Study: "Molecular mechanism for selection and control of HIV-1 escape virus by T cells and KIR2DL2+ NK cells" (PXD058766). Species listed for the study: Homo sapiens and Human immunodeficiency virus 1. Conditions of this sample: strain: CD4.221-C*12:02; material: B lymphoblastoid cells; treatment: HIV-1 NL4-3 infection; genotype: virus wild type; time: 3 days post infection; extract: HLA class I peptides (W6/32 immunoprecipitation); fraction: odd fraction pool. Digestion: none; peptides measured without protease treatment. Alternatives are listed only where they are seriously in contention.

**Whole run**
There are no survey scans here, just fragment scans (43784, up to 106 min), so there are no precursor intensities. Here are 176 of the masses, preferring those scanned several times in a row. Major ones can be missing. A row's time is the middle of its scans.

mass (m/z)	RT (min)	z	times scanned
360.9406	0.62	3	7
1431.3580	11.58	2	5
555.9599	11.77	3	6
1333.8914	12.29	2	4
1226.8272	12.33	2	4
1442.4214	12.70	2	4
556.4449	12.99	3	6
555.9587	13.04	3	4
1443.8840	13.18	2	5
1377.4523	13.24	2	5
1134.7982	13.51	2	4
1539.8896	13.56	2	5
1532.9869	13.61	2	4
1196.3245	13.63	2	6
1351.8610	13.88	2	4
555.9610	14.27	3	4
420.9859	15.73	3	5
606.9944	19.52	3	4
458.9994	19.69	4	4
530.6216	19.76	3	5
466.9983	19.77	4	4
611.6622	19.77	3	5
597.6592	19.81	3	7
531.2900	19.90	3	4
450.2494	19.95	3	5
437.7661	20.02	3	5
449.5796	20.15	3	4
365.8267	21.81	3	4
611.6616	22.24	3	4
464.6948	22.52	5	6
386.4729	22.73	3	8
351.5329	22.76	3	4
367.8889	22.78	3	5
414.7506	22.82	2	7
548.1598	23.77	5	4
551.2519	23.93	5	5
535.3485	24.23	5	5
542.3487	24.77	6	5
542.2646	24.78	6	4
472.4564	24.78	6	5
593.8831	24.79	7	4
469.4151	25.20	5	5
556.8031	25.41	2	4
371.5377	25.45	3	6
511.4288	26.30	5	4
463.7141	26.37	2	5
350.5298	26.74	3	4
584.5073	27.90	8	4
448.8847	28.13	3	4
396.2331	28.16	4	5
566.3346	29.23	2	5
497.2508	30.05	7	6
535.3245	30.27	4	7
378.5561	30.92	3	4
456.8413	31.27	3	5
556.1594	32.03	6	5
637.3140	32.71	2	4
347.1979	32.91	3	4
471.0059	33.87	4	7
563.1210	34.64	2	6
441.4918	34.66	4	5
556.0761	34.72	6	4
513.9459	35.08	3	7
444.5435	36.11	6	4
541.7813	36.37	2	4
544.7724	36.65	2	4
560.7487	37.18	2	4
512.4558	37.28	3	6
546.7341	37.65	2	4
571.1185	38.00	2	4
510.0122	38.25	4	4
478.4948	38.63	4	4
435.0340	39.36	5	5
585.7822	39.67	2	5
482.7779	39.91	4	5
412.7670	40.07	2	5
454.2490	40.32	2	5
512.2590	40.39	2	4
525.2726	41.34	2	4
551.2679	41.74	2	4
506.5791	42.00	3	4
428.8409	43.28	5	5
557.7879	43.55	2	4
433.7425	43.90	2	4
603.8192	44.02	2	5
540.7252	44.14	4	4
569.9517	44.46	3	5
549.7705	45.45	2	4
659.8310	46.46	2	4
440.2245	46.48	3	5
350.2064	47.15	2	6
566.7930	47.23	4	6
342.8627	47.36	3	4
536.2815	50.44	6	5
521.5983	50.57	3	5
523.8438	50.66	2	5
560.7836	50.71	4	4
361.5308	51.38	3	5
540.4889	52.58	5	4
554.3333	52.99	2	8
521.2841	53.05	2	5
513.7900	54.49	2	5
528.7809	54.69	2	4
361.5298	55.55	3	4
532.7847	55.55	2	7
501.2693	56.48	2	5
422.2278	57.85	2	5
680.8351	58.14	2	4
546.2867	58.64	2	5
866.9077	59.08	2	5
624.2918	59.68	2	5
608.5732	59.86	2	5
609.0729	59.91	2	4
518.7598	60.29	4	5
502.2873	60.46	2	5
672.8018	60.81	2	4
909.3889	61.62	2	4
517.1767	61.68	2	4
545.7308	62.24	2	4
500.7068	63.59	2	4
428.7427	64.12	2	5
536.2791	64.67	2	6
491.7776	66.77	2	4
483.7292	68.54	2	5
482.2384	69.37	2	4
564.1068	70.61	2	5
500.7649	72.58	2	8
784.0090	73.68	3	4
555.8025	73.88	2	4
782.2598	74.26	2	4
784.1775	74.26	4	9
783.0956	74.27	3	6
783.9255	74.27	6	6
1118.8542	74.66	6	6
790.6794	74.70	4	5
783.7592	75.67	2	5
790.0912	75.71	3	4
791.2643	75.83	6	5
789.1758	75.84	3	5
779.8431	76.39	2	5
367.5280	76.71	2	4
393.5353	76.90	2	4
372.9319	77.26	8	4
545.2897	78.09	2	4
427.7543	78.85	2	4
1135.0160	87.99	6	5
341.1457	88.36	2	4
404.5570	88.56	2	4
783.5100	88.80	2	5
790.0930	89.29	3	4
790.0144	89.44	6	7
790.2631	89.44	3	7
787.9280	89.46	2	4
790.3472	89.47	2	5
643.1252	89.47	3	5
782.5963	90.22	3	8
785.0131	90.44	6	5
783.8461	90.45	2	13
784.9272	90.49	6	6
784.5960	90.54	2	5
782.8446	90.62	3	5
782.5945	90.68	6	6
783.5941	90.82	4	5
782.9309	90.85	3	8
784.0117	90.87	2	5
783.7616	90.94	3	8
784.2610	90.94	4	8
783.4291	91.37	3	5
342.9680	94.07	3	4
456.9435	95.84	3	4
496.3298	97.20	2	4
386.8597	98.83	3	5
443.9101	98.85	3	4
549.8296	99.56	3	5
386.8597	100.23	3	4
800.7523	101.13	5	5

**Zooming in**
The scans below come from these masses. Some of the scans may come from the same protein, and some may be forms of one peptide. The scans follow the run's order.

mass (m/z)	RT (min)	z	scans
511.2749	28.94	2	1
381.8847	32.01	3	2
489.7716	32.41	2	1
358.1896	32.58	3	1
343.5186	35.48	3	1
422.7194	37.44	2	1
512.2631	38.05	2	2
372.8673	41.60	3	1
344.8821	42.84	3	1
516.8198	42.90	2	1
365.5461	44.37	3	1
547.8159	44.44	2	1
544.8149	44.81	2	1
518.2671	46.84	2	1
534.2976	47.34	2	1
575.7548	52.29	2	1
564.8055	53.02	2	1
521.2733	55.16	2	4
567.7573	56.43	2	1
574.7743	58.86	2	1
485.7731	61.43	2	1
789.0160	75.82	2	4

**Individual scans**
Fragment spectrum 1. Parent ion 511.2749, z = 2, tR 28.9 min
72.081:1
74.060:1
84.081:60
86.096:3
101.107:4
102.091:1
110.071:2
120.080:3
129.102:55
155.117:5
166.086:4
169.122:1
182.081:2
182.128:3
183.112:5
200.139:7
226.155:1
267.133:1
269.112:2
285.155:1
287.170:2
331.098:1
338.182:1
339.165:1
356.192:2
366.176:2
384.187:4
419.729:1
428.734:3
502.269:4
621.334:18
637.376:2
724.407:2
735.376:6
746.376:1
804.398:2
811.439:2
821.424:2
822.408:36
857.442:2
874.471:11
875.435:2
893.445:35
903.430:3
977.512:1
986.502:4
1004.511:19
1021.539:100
Shortlist:
- KASNPRTTF (secure)
Protein: Zinc finger protein 518B (ZNF518B, Q9C0D4)
Ion assignments: immonium T = 74.060 | immonium K-17 = 84.081 | a1 = 101.107 | immonium F = 120.080 | y1 = 166.086 | b2-18 = 182.128 | b2-17 = 183.112 | b2 = 200.139 | y2 = 267.133 | b3 = 287.170 | b4-17 = 384.187 | b8-18(2+) = 419.729 | b8(2+) = 428.734 | parent-18(2+) = 502.269 | y5 = 621.334 | y6 = 735.376 | y7-18 = 804.398 | y7 = 822.408 | y8-18 = 875.435 | y8 = 893.445 | parent = 1021.539

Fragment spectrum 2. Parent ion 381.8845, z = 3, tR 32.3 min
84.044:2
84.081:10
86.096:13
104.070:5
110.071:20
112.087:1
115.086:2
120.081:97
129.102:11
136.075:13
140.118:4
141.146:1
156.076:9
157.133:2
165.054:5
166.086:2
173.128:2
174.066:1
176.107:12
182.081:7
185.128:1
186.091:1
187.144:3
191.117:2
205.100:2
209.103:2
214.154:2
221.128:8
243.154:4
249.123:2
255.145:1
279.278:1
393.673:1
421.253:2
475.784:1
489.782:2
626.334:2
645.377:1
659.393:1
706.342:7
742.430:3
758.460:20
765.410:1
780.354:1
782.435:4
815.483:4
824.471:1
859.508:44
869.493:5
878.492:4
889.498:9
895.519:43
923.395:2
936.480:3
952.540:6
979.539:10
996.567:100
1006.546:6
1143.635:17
Shortlist:
- FTIRNTRVH (secure)
Protein: BTB/POZ domain-containing protein KCTD6 (KCTD6, Q8NC69)
Ion assignments: immonium L/I = 86.096 | immonium H = 110.071 | immonium R-17 = 112.087 | immonium F = 120.081 | y1 = 156.076 | a2 = 221.128 | b2 = 249.123 | y2 = 255.145 | y8-18(2+) = 489.782 | y5 = 626.334 | y6-17 = 765.410 | y6 = 782.435 | y7-17 = 878.492 | b7 = 889.498 | y7 = 895.519 | y8-17 = 979.539 | y8 = 996.567 | parent = 1143.635

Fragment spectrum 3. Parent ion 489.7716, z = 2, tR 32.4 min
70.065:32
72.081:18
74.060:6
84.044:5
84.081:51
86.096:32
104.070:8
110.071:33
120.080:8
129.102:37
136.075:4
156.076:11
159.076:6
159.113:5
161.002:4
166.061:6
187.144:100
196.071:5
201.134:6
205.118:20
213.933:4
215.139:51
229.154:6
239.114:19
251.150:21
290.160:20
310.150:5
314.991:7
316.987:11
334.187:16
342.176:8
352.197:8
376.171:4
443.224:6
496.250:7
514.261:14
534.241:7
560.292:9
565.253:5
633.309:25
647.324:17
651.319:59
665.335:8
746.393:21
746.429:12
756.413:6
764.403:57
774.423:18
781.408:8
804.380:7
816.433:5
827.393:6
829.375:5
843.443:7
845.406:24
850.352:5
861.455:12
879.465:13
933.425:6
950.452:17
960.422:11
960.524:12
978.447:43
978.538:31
Shortlist:
- TIIHATHSV (secure)
Protein: Tectonin beta-propeller repeat-containing protein 2 (TECPR2, O15040)
Ion assignments: immonium V = 72.081 | a1 = 74.060 | immonium L/I = 86.096 | immonium H = 110.071 | a2 = 187.144 | y2 = 205.118 | b2 = 215.139 | int(TH) = 239.114 | int(IH) = 251.150 | int(HAT) = 310.150 | y3 = 342.176 | y4 = 443.224 | y5-18 = 496.250 | y5 = 514.261 | y6-18 = 633.309 | y6 = 651.319 | y7-18 = 746.393 | a7 = 746.429 | b7-18 = 756.413 | y7 = 764.403 | b7 = 774.423 | b8-18 = 843.443 | b8 = 861.455 | parent = 978.538

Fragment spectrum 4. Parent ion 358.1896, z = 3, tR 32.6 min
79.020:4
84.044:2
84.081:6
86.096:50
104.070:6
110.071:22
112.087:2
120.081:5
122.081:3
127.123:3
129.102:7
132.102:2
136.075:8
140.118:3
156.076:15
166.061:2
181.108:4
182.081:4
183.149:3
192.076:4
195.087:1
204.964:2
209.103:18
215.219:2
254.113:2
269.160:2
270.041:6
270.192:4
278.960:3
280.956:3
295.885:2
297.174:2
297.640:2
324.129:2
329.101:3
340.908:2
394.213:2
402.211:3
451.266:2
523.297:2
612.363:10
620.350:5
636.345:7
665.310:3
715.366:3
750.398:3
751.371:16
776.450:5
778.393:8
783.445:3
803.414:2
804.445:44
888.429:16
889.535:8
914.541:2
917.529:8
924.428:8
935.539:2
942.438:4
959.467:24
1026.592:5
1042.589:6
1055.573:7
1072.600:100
Shortlist:
- IAHDGQRIY (probable)
Protein: Kelch domain-containing protein 10 (KLHDC10, Q6PID8)
Ion assignments: immonium Q-17 = 84.044 | immonium L/I = 86.096 | immonium H = 110.071 | immonium R-17 = 112.087 | immonium Y = 136.075 | y1 = 182.081 | int(AHD) = 324.129 | y3 = 451.266 | y5 = 636.345 | a7 = 750.398 | y6 = 751.371 | b7 = 778.393 | y7 = 888.429 | y8-17 = 942.438 | y8 = 959.467

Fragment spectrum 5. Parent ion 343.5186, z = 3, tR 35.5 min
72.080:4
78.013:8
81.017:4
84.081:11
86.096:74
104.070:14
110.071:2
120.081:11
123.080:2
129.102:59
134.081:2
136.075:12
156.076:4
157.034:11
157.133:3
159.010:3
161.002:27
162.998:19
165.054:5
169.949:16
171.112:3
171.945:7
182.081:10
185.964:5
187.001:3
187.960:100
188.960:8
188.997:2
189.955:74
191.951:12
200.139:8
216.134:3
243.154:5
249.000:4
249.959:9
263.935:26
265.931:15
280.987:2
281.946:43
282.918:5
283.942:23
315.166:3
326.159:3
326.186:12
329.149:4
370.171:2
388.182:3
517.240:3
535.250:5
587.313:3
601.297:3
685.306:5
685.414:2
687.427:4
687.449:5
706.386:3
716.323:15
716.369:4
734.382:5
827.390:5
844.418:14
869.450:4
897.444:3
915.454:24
Shortlist:
- LAKDGSKFY (secure)
Protein: Peptidyl-prolyl cis-trans isomerase FKBP7 (FKBP7, Q9Y680)
Ion assignments: immonium K-17 = 84.081 | immonium L/I = 86.096 | immonium F = 120.081 | immonium Y = 136.075 | a2 = 157.133 | y1 = 182.081 | int(AKD) = 315.166 | y2 = 329.149 | int(KDGS) = 388.182 | y5 = 601.297 | y6 = 716.323 | y7-17 = 827.390 | y7 = 844.418 | y8-18 = 897.444 | y8 = 915.454

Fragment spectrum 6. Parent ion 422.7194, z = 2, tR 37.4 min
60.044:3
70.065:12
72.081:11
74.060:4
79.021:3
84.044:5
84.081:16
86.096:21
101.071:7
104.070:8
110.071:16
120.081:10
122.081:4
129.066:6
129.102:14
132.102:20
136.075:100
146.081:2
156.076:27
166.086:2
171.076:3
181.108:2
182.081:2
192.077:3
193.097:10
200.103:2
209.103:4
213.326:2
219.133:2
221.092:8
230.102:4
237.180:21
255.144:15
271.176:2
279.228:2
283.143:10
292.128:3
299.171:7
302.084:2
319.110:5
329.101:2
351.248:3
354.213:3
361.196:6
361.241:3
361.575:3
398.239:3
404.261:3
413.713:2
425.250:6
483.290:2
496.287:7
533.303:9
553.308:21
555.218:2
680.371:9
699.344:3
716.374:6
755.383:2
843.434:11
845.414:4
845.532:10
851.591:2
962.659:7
Shortlist:
- AGYGAAVVH (secure)
Protein: E3 ubiquitin-protein ligase RNF167 (RNF167, Q9H6Y7)
Ion assignments: immonium V = 72.081 | a2 = 101.071 | immonium H = 110.071 | b2 = 129.066 | immonium Y = 136.075 | y1 = 156.076 | int(GY-28) = 193.097 | int(GAA) = 200.103 | int(GY) = 221.092 | y2 = 255.144 | b3 = 292.128 | int(GAAV) = 299.171 | y3 = 354.213 | parent-18(2+) = 413.713 | y4 = 425.250 | y5 = 496.287 | y6 = 553.308 | y7 = 716.374

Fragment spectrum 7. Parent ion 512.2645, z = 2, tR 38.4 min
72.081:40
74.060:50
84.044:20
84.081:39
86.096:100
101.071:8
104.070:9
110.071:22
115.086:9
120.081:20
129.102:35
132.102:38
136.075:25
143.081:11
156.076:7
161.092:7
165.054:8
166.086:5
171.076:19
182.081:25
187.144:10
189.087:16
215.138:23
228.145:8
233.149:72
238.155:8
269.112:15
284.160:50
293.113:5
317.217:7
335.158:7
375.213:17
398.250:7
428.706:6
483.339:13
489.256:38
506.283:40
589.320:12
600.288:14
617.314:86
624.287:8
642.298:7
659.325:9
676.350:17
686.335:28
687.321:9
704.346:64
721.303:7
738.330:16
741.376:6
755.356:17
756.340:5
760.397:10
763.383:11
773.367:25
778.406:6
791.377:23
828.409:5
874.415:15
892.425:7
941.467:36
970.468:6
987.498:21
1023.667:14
Shortlist:
- RAFNQSSTL (secure)
Protein: Putative zinc finger protein 730 (ZNF730, Q6ZMV8)
Ion assignments: immonium T = 74.060 | immonium Q-17 = 84.044 | immonium L/I = 86.096 | immonium Q = 101.071 | immonium F = 120.081 | y1 = 132.102 | int(ST-28) = 161.092 | int(ST-18) = 171.076 | int(ST) = 189.087 | y2-18 = 215.138 | b2 = 228.145 | y2 = 233.149 | b3 = 375.213 | b4 = 489.256 | a5 = 589.320 | b5-17 = 600.288 | b5 = 617.314 | a6 = 676.350 | b6-18 = 686.335 | b6-17 = 687.321 | b6 = 704.346 | a7 = 763.383 | b7-18 = 773.367 | b7 = 791.377 | b8-18 = 874.415 | b8 = 892.425

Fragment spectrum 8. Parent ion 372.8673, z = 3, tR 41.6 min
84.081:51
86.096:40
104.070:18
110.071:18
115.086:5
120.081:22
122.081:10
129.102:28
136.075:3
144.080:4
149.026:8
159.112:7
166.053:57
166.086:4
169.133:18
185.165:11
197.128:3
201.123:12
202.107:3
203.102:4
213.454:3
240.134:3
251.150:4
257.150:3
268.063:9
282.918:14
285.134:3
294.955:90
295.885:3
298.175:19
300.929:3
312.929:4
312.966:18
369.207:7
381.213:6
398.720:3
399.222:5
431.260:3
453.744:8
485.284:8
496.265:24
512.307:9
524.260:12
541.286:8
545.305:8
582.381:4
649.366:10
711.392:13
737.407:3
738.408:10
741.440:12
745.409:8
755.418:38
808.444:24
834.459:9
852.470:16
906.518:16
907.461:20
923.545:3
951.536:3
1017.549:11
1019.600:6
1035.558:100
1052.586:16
Shortlist:
- KQFHLTPVM(ox) (secure)
Protein: Glycylpeptide N-tetradecanoyltransferase 1 (NMT1, P30419)
Ion assignments: immonium K-17 = 84.081 | immonium L/I = 86.096 | immonium H = 110.071 | b2-18(2+) = 120.081 | y1 = 166.053 | y2-64 = 201.123 | b2-17 = 240.134 | y3-64 = 298.175 | b6-18(2+) = 369.207 | y4-64 = 399.222 | y5-64 = 512.307 | b4-17 = 524.260 | b4 = 541.286 | y6-64 = 649.366 | b6-18 = 737.407 | b6 = 755.418 | b7-18 = 834.459 | b7 = 852.470 | a8 = 923.545 | b8 = 951.536

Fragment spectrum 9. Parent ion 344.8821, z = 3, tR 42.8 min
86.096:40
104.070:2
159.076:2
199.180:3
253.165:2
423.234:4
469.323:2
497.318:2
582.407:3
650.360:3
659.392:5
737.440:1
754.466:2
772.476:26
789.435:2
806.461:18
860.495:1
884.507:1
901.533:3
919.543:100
Shortlist:
- IIRGGLTRF (secure)
Protein: Pre-mRNA-splicing factor SYF1 (XAB2, Q9HCS7)
Ion assignments: immonium L/I = 86.096 | a2 = 199.180 | y3 = 423.234 | a5 = 469.323 | b5 = 497.318 | y6 = 650.360 | y7-17 = 789.435 | y7 = 806.461 | y8-18 = 901.533 | y8 = 919.543

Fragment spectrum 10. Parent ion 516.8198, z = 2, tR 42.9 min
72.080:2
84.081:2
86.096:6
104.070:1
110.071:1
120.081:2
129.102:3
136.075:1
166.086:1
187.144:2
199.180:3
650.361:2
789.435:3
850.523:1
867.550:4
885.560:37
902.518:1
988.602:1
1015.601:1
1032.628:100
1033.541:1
Shortlist:
- IIRGGLTRF (probable)
Protein: Pre-mRNA-splicing factor SYF1 (XAB2, Q9HCS7)
Ion assignments: immonium L/I = 86.096 | immonium F = 120.081 | y1 = 166.086 | a2 = 199.180 | y6 = 650.361 | y7-17 = 789.435 | b8-17 = 850.523 | b8 = 867.550 | y8-17 = 902.518 | parent = 1032.628

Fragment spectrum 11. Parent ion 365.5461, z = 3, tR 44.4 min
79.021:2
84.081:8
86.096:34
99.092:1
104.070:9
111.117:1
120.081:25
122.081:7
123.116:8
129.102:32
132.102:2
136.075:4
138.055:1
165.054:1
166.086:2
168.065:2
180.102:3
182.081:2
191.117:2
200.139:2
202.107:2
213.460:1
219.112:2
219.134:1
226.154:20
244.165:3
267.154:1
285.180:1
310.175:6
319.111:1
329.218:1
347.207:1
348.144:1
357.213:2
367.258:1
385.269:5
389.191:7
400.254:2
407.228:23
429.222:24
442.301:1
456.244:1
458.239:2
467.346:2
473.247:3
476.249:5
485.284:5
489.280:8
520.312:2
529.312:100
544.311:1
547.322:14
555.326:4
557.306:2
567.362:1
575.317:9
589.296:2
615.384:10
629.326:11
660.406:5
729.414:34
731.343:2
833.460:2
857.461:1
Shortlist:
- FAKEVLPKY (secure)
Protein: Heat shock factor protein 1 (HSF1, Q00613)
Ion assignments: immonium K-17 = 84.081 | immonium L/I = 86.096 | immonium F = 120.081 | immonium Y = 136.075 | y1 = 182.081 | a2 = 191.117 | b2 = 219.112 | y2 = 310.175 | b3 = 347.207 | int(KEV) = 357.213 | y3 = 407.228 | b4-18 = 458.239 | b4 = 476.249 | y4 = 520.312 | a5 = 547.322 | b5-18 = 557.306 | b5 = 575.317

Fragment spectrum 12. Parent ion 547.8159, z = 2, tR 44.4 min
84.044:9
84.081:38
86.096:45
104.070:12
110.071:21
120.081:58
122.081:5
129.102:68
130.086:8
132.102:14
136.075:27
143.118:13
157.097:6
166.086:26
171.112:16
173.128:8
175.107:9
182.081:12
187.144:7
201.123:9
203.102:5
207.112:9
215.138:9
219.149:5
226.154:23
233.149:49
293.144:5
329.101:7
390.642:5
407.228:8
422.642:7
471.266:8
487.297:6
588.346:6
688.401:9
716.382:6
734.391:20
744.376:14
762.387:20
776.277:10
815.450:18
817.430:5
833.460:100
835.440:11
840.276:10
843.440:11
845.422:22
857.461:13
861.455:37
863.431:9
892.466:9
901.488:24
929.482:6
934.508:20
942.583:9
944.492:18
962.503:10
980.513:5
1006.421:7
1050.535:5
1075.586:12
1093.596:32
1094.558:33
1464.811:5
Shortlist:
- FAKEVLPKY (outside chance)
Protein: Heat shock factor protein 1 (HSF1, Q00613), if the peptide is right
Ion assignments: immonium E-18 = 84.044 | immonium K-17 = 84.081 | immonium L/I = 86.096 | immonium F = 120.081 | immonium Y = 136.075 | y1 = 182.081 | y2-17 = 293.144 | y3 = 407.228 | b6 = 688.401

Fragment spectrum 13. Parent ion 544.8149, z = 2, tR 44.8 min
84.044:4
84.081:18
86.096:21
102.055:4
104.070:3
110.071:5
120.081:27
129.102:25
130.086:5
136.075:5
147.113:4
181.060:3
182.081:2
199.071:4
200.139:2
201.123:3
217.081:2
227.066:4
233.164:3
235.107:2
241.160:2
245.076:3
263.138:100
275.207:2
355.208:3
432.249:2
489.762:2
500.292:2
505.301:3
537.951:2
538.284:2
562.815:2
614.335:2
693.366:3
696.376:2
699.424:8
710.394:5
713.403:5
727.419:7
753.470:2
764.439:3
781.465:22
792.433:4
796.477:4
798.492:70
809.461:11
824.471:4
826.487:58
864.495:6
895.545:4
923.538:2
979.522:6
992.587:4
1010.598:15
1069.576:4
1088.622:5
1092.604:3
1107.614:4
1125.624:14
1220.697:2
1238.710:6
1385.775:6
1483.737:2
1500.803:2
Shortlist:
- KNRTNVLPF (favoured)
- RSKQNLVPF (outside chance)
More than one peptide fits the precursor and some of the fragments.
Ion assignments, taking the likeliest candidate: immonium K-17 = 84.081 | immonium L/I = 86.096 | immonium F = 120.081 | y2 = 263.138 | b4 = 500.292 | b5 = 614.335 | b6-17 = 696.376 | b6 = 713.403 | a7 = 798.492 | b7-17 = 809.461 | b7 = 826.487 | a8 = 895.545 | b8 = 923.538 | parent = 1088.622

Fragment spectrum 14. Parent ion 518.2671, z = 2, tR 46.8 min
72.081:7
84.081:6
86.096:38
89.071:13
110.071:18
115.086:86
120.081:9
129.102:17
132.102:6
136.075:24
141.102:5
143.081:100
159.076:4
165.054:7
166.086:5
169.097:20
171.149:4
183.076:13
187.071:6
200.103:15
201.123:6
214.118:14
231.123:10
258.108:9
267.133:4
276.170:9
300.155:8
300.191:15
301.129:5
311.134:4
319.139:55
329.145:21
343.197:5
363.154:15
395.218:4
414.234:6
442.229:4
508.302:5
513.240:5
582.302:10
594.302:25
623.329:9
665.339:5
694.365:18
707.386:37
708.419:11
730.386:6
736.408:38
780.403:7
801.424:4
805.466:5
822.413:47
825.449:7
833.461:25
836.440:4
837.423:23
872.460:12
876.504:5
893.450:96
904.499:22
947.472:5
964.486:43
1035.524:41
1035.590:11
Shortlist:
- AAADIFKHY (secure)
Protein: Cohesin subunit SA-1 (STAG1, Q8WVM7)
Ion assignments: immonium K-17 = 84.081 | immonium L/I = 86.096 | immonium H = 110.071 | a2 = 115.086 | immonium F = 120.081 | immonium Y = 136.075 | b2 = 143.081 | int(AD-28) = 159.076 | int(AD) = 187.071 | b3 = 214.118 | int(AAD) = 258.108 | int(FK) = 276.170 | int(ADI) = 300.155 | y2-18 = 301.129 | b4-18 = 311.134 | y2 = 319.139 | b4 = 329.145 | a5 = 414.234 | b5 = 442.229 | y4 = 594.302 | y5 = 707.386 | y6 = 822.413 | b8-18 = 836.440 | b8-17 = 837.423 | y7 = 893.450 | y8 = 964.486 | parent = 1035.524

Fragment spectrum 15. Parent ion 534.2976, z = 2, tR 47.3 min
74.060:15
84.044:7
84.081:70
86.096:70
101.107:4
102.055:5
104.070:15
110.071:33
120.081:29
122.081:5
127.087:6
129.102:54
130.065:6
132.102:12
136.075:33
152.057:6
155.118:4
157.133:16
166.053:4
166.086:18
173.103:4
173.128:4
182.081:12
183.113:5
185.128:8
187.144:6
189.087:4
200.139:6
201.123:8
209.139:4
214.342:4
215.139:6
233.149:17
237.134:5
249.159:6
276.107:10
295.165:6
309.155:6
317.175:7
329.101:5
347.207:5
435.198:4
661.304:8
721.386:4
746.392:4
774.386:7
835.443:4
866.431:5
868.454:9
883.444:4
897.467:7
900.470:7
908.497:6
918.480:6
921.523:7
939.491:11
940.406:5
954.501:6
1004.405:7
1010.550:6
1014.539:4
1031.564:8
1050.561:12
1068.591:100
Shortlist:
- KAFKWSSTL (secure)
Protein: Putative zinc finger protein 730 (ZNF730, Q6ZMV8) (or a close relative)
Ion assignments: immonium T = 74.060 | immonium K-17 = 84.081 | immonium L/I = 86.096 | a1 = 101.107 | immonium F = 120.081 | y1 = 132.102 | b2-17 = 183.113 | b2 = 200.139 | y2-18 = 215.139 | y2 = 233.149 | b3 = 347.207 | y6 = 721.386 | b7 = 835.443 | y7 = 868.454 | b8-18 = 918.480 | y8 = 939.491

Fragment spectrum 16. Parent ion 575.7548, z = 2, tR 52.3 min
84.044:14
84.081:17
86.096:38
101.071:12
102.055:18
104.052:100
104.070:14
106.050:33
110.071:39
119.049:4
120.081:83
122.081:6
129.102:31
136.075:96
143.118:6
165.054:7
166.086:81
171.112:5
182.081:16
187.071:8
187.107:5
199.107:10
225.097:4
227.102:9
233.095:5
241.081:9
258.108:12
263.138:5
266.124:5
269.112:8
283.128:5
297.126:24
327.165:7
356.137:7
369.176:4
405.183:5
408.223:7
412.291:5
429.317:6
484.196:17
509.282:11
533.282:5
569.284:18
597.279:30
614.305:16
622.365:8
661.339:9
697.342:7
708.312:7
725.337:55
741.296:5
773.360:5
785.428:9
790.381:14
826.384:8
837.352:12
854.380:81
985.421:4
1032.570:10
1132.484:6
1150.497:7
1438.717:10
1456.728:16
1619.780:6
Shortlist:
- M(ox)AHQIQEMF (secure)
Protein: E3 ubiquitin-protein ligase AMFR (AMFR, Q9UKV5)
Ion assignments: immonium E-18 = 84.044 | immonium L/I = 86.096 | immonium Q = 101.071 | immonium E = 102.055 | immonium M = 104.052 | immonium H = 110.071 | immonium F = 120.081 | y1 = 166.086 | int(QE) = 258.108 | int(HQ) = 266.124 | y2 = 297.126 | b3 = 356.137 | b4 = 484.196 | b5-64 = 533.282 | a5 = 569.284 | b5 = 597.279 | b6-64 = 661.339 | a6 = 697.342 | b6-17 = 708.312 | b6 = 725.337 | b7-64 = 790.381 | a7 = 826.384 | b7-17 = 837.352 | b7 = 854.380 | b8 = 985.421 | parent = 1150.497

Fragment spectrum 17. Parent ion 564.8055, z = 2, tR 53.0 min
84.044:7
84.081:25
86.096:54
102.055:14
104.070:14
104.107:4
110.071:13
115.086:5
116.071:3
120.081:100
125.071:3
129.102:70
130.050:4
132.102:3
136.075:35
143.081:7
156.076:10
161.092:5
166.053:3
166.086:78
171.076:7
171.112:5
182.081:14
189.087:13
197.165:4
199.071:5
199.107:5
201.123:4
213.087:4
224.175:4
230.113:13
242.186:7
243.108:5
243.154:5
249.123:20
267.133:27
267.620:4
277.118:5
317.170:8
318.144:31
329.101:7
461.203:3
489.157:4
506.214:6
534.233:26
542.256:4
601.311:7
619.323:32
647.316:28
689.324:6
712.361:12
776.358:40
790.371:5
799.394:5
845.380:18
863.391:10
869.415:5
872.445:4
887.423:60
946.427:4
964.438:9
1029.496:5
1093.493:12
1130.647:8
Shortlist:
- KLPTFDLASH (secure)
Protein: Mitogen-activated protein kinase kinase kinase 5 (MAP3K5, Q99683)
Ion assignments: immonium K-17 = 84.081 | immonium L/I = 86.096 | immonium H = 110.071 | immonium F = 120.081 | y1 = 156.076 | b2-18 = 224.175 | b2 = 242.186 | y2 = 243.108 | int(PTFD) = 461.203 | y5 = 542.256 | y6 = 689.324 | y7 = 790.371 | y8-18 = 869.415 | y8 = 887.423

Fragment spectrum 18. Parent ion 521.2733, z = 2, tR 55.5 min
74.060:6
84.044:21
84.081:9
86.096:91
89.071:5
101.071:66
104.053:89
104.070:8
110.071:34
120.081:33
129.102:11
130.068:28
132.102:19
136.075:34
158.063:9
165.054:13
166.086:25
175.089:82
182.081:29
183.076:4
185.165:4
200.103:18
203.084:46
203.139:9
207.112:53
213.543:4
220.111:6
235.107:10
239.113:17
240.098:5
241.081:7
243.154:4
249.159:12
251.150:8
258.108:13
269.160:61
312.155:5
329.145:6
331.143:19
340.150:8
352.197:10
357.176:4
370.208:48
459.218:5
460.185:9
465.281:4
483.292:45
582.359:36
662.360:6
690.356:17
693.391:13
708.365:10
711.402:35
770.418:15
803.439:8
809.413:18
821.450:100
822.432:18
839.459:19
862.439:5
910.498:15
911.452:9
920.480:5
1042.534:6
Shortlist:
- MAQEVLTHL (secure)
Protein: Exportin-1 (XPO1, O14980)
Ion assignments: immonium T = 74.060 | immonium E-18 = 84.044 | immonium L/I = 86.096 | immonium Q = 101.071 | immonium M = 104.053 | immonium H = 110.071 | y1 = 132.102 | a2 = 175.089 | int(AQ) = 200.103 | b2 = 203.084 | int(TH) = 239.113 | int(QE-18) = 240.098 | y2-18 = 251.150 | int(QE) = 258.108 | y2 = 269.160 | int(AQE) = 329.145 | b3 = 331.143 | y3-18 = 352.197 | int(QEV) = 357.176 | y3 = 370.208 | b4 = 460.185 | y4-18 = 465.281 | y4 = 483.292 | y5 = 582.359 | y6-18 = 693.391 | y6 = 711.402 | y7-18 = 821.450 | y7-17 = 822.432 | y7 = 839.459 | y8 = 910.498

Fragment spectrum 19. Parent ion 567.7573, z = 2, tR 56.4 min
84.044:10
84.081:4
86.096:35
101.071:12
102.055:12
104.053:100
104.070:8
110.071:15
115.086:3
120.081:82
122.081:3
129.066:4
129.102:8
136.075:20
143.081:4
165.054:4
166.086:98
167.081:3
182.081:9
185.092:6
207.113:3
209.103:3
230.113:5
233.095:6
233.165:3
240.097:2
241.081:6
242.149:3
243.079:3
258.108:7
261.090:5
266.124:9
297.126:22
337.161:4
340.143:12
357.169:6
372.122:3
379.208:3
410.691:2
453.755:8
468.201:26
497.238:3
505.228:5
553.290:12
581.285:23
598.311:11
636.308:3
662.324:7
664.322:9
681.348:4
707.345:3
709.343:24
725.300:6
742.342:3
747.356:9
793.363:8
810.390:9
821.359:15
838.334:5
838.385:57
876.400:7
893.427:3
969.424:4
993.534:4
Compared with scan 16, the neutral mass is about 16.00 Da lighter. Recurring here: that scan's y1 and y2. Moved by the same mass: scan 16's b3 to 340.143, b4 to 468.201, b5 to 581.285, b6 to 709.343, b7 to 838.385.
Shortlist:
- MAHQIQEMF (secure)
Protein: E3 ubiquitin-protein ligase AMFR (AMFR, Q9UKV5)
Ion assignments: immonium E-18 = 84.044 | immonium L/I = 86.096 | immonium Q = 101.071 | immonium E = 102.055 | immonium M = 104.053 | immonium H = 110.071 | immonium F = 120.081 | y1 = 166.086 | int(AH) = 209.103 | int(QE-28) = 230.113 | int(EM-28) = 233.095 | int(QE-18) = 240.097 | int(QI) = 242.149 | int(EM-18) = 243.079 | int(QE) = 258.108 | int(EM) = 261.090 | int(HQ) = 266.124 | y2 = 297.126 | int(AHQ) = 337.161 | b3 = 340.143 | int(HQI) = 379.208 | b7-18(2+) = 410.691 | b4 = 468.201 | a5 = 553.290 | b5 = 581.285 | a6 = 681.348 | b6 = 709.343 | a7 = 810.390 | b7-17 = 821.359 | b7 = 838.385 | b8 = 969.424

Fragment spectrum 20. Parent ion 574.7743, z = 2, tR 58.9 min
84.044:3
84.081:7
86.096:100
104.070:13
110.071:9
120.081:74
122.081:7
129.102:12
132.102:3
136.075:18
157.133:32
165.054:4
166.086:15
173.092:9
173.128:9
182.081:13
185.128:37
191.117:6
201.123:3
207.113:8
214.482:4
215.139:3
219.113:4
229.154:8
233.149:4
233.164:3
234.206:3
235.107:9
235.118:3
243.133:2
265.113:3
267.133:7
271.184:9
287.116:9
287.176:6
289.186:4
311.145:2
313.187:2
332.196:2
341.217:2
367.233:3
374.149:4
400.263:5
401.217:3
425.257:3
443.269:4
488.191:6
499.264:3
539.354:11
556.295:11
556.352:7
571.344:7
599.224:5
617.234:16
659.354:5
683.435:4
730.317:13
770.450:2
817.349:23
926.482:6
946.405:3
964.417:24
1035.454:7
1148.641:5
Shortlist:
- IAFSIENSHM (secure)
Protein: Protein aurora borealis (BORA, Q6PGQ7)
Ion assignments: immonium E-18 = 84.044 | immonium L/I = 86.096 | immonium H = 110.071 | immonium F = 120.081 | a2 = 157.133 | int(SI-28) = 173.128 | b2 = 185.128 | int(AF-28) = 191.117 | int(SI) = 201.123 | int(FS-28) = 207.113 | int(IE-28) = 215.139 | int(AF) = 219.113 | int(FS) = 235.107 | int(IE) = 243.133 | y2 = 287.116 | b3 = 332.196 | y3 = 374.149 | b4-18 = 401.217 | y4 = 488.191 | y5-18 = 599.224 | y5 = 617.234 | y6 = 730.317 | y7 = 817.349 | y8-18 = 946.405 | y8 = 964.417 | y9 = 1035.454

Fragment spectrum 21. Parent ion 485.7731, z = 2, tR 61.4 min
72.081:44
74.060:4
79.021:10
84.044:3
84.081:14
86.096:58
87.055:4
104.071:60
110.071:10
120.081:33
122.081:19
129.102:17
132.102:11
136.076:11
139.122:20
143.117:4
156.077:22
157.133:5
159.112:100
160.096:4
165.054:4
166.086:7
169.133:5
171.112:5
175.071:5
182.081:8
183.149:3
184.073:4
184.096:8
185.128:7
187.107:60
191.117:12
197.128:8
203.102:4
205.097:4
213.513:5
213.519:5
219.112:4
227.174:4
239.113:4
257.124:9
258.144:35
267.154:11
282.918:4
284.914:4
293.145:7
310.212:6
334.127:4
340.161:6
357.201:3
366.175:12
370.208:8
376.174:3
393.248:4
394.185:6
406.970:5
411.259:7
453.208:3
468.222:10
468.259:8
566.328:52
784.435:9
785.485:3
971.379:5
Shortlist:
- SVAFPVLTH (probable)
Protein: GTPase-activating protein and VPS9 domain-containing protein 1 (GAPVD1, Q14C86)
Ion assignments: immonium V = 72.081 | immonium T = 74.060 | immonium L/I = 86.096 | immonium H = 110.071 | immonium F = 120.081 | int(VA-28) = 143.117 | y1 = 156.077 | a2 = 159.112 | int(PV-28) = 169.133 | int(VA) = 171.112 | b2 = 187.107 | int(AF-28) = 191.117 | int(PV) = 197.128 | int(AF) = 219.112 | y2-18 = 239.113 | y2 = 257.124 | b3 = 258.144 | int(PVL) = 310.212 | y6(2+) = 357.201 | y3 = 370.208 | int(PVLT) = 411.259 | y5 = 566.328 | y7 = 784.435

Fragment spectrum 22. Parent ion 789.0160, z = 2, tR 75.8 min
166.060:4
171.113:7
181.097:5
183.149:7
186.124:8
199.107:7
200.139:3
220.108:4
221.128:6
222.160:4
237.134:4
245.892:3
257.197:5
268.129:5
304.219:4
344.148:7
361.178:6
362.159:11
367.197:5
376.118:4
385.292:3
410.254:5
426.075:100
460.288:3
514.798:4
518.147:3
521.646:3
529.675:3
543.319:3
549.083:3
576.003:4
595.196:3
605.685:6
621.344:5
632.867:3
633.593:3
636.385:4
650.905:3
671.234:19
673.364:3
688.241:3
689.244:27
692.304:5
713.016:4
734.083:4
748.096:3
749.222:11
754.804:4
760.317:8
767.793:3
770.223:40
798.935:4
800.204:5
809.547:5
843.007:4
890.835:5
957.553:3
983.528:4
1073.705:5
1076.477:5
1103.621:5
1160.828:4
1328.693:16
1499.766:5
Shortlist: no reliable match

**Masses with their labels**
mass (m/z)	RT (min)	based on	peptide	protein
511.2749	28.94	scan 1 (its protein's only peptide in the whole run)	KASNPRTTF	ZNF518B (rests on one peptide)
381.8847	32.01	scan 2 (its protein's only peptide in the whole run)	FTIRNTRVH	KCTD6 (rests on one peptide)
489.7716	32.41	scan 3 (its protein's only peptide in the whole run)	TIIHATHSV	TECPR2 (rests on one peptide)
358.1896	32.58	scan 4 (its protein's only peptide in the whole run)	IAHDGQRIY	KLHDC10 (rests on one peptide)
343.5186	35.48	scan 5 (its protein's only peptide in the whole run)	LAKDGSKFY	FKBP7 (rests on one peptide)
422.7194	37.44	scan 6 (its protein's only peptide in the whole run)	AGYGAAVVH	RNF167 (rests on one peptide)
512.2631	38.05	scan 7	RAFNQSSTL	ZNF730
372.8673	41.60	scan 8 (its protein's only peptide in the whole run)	KQFHLTPVM(ox)	NMT1 (rests on one peptide)
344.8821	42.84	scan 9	IIRGGLTRF	XAB2
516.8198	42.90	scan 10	IIRGGLTRF	XAB2
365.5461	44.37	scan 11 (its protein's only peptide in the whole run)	FAKEVLPKY	HSF1 (rests on one peptide)
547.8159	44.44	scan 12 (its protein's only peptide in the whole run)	FAKEVLPKY (only a guess)	HSF1, if the peptide is right (rests on one peptide)
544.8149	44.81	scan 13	KNRTNVLPF (uncertain)	-
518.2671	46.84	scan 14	AAADIFKHY	STAG1
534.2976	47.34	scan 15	KAFKWSSTL	ZNF730 (or a close relative)
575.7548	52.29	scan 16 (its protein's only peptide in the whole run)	M(ox)AHQIQEMF	AMFR (rests on one peptide)
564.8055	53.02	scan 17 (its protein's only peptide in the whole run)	KLPTFDLASH	MAP3K5 (rests on one peptide)
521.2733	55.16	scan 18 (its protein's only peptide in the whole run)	MAQEVLTHL	XPO1 (rests on one peptide)
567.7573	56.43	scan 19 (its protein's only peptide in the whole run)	MAHQIQEMF	AMFR (rests on one peptide)
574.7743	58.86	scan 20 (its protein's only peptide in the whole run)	IAFSIENSHM	BORA (rests on one peptide)
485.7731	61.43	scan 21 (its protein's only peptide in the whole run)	SVAFPVLTH	GAPVD1 (rests on one peptide)
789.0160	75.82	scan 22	no label	-

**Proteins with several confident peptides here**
- Scans 7 and 15: 2 peptides of Putative zinc finger protein 730 (ZNF730, Q6ZMV8). These scans cover residues 319-327 and 431-439 of its 503 residues. 1 of the peptides could also come from a close relative.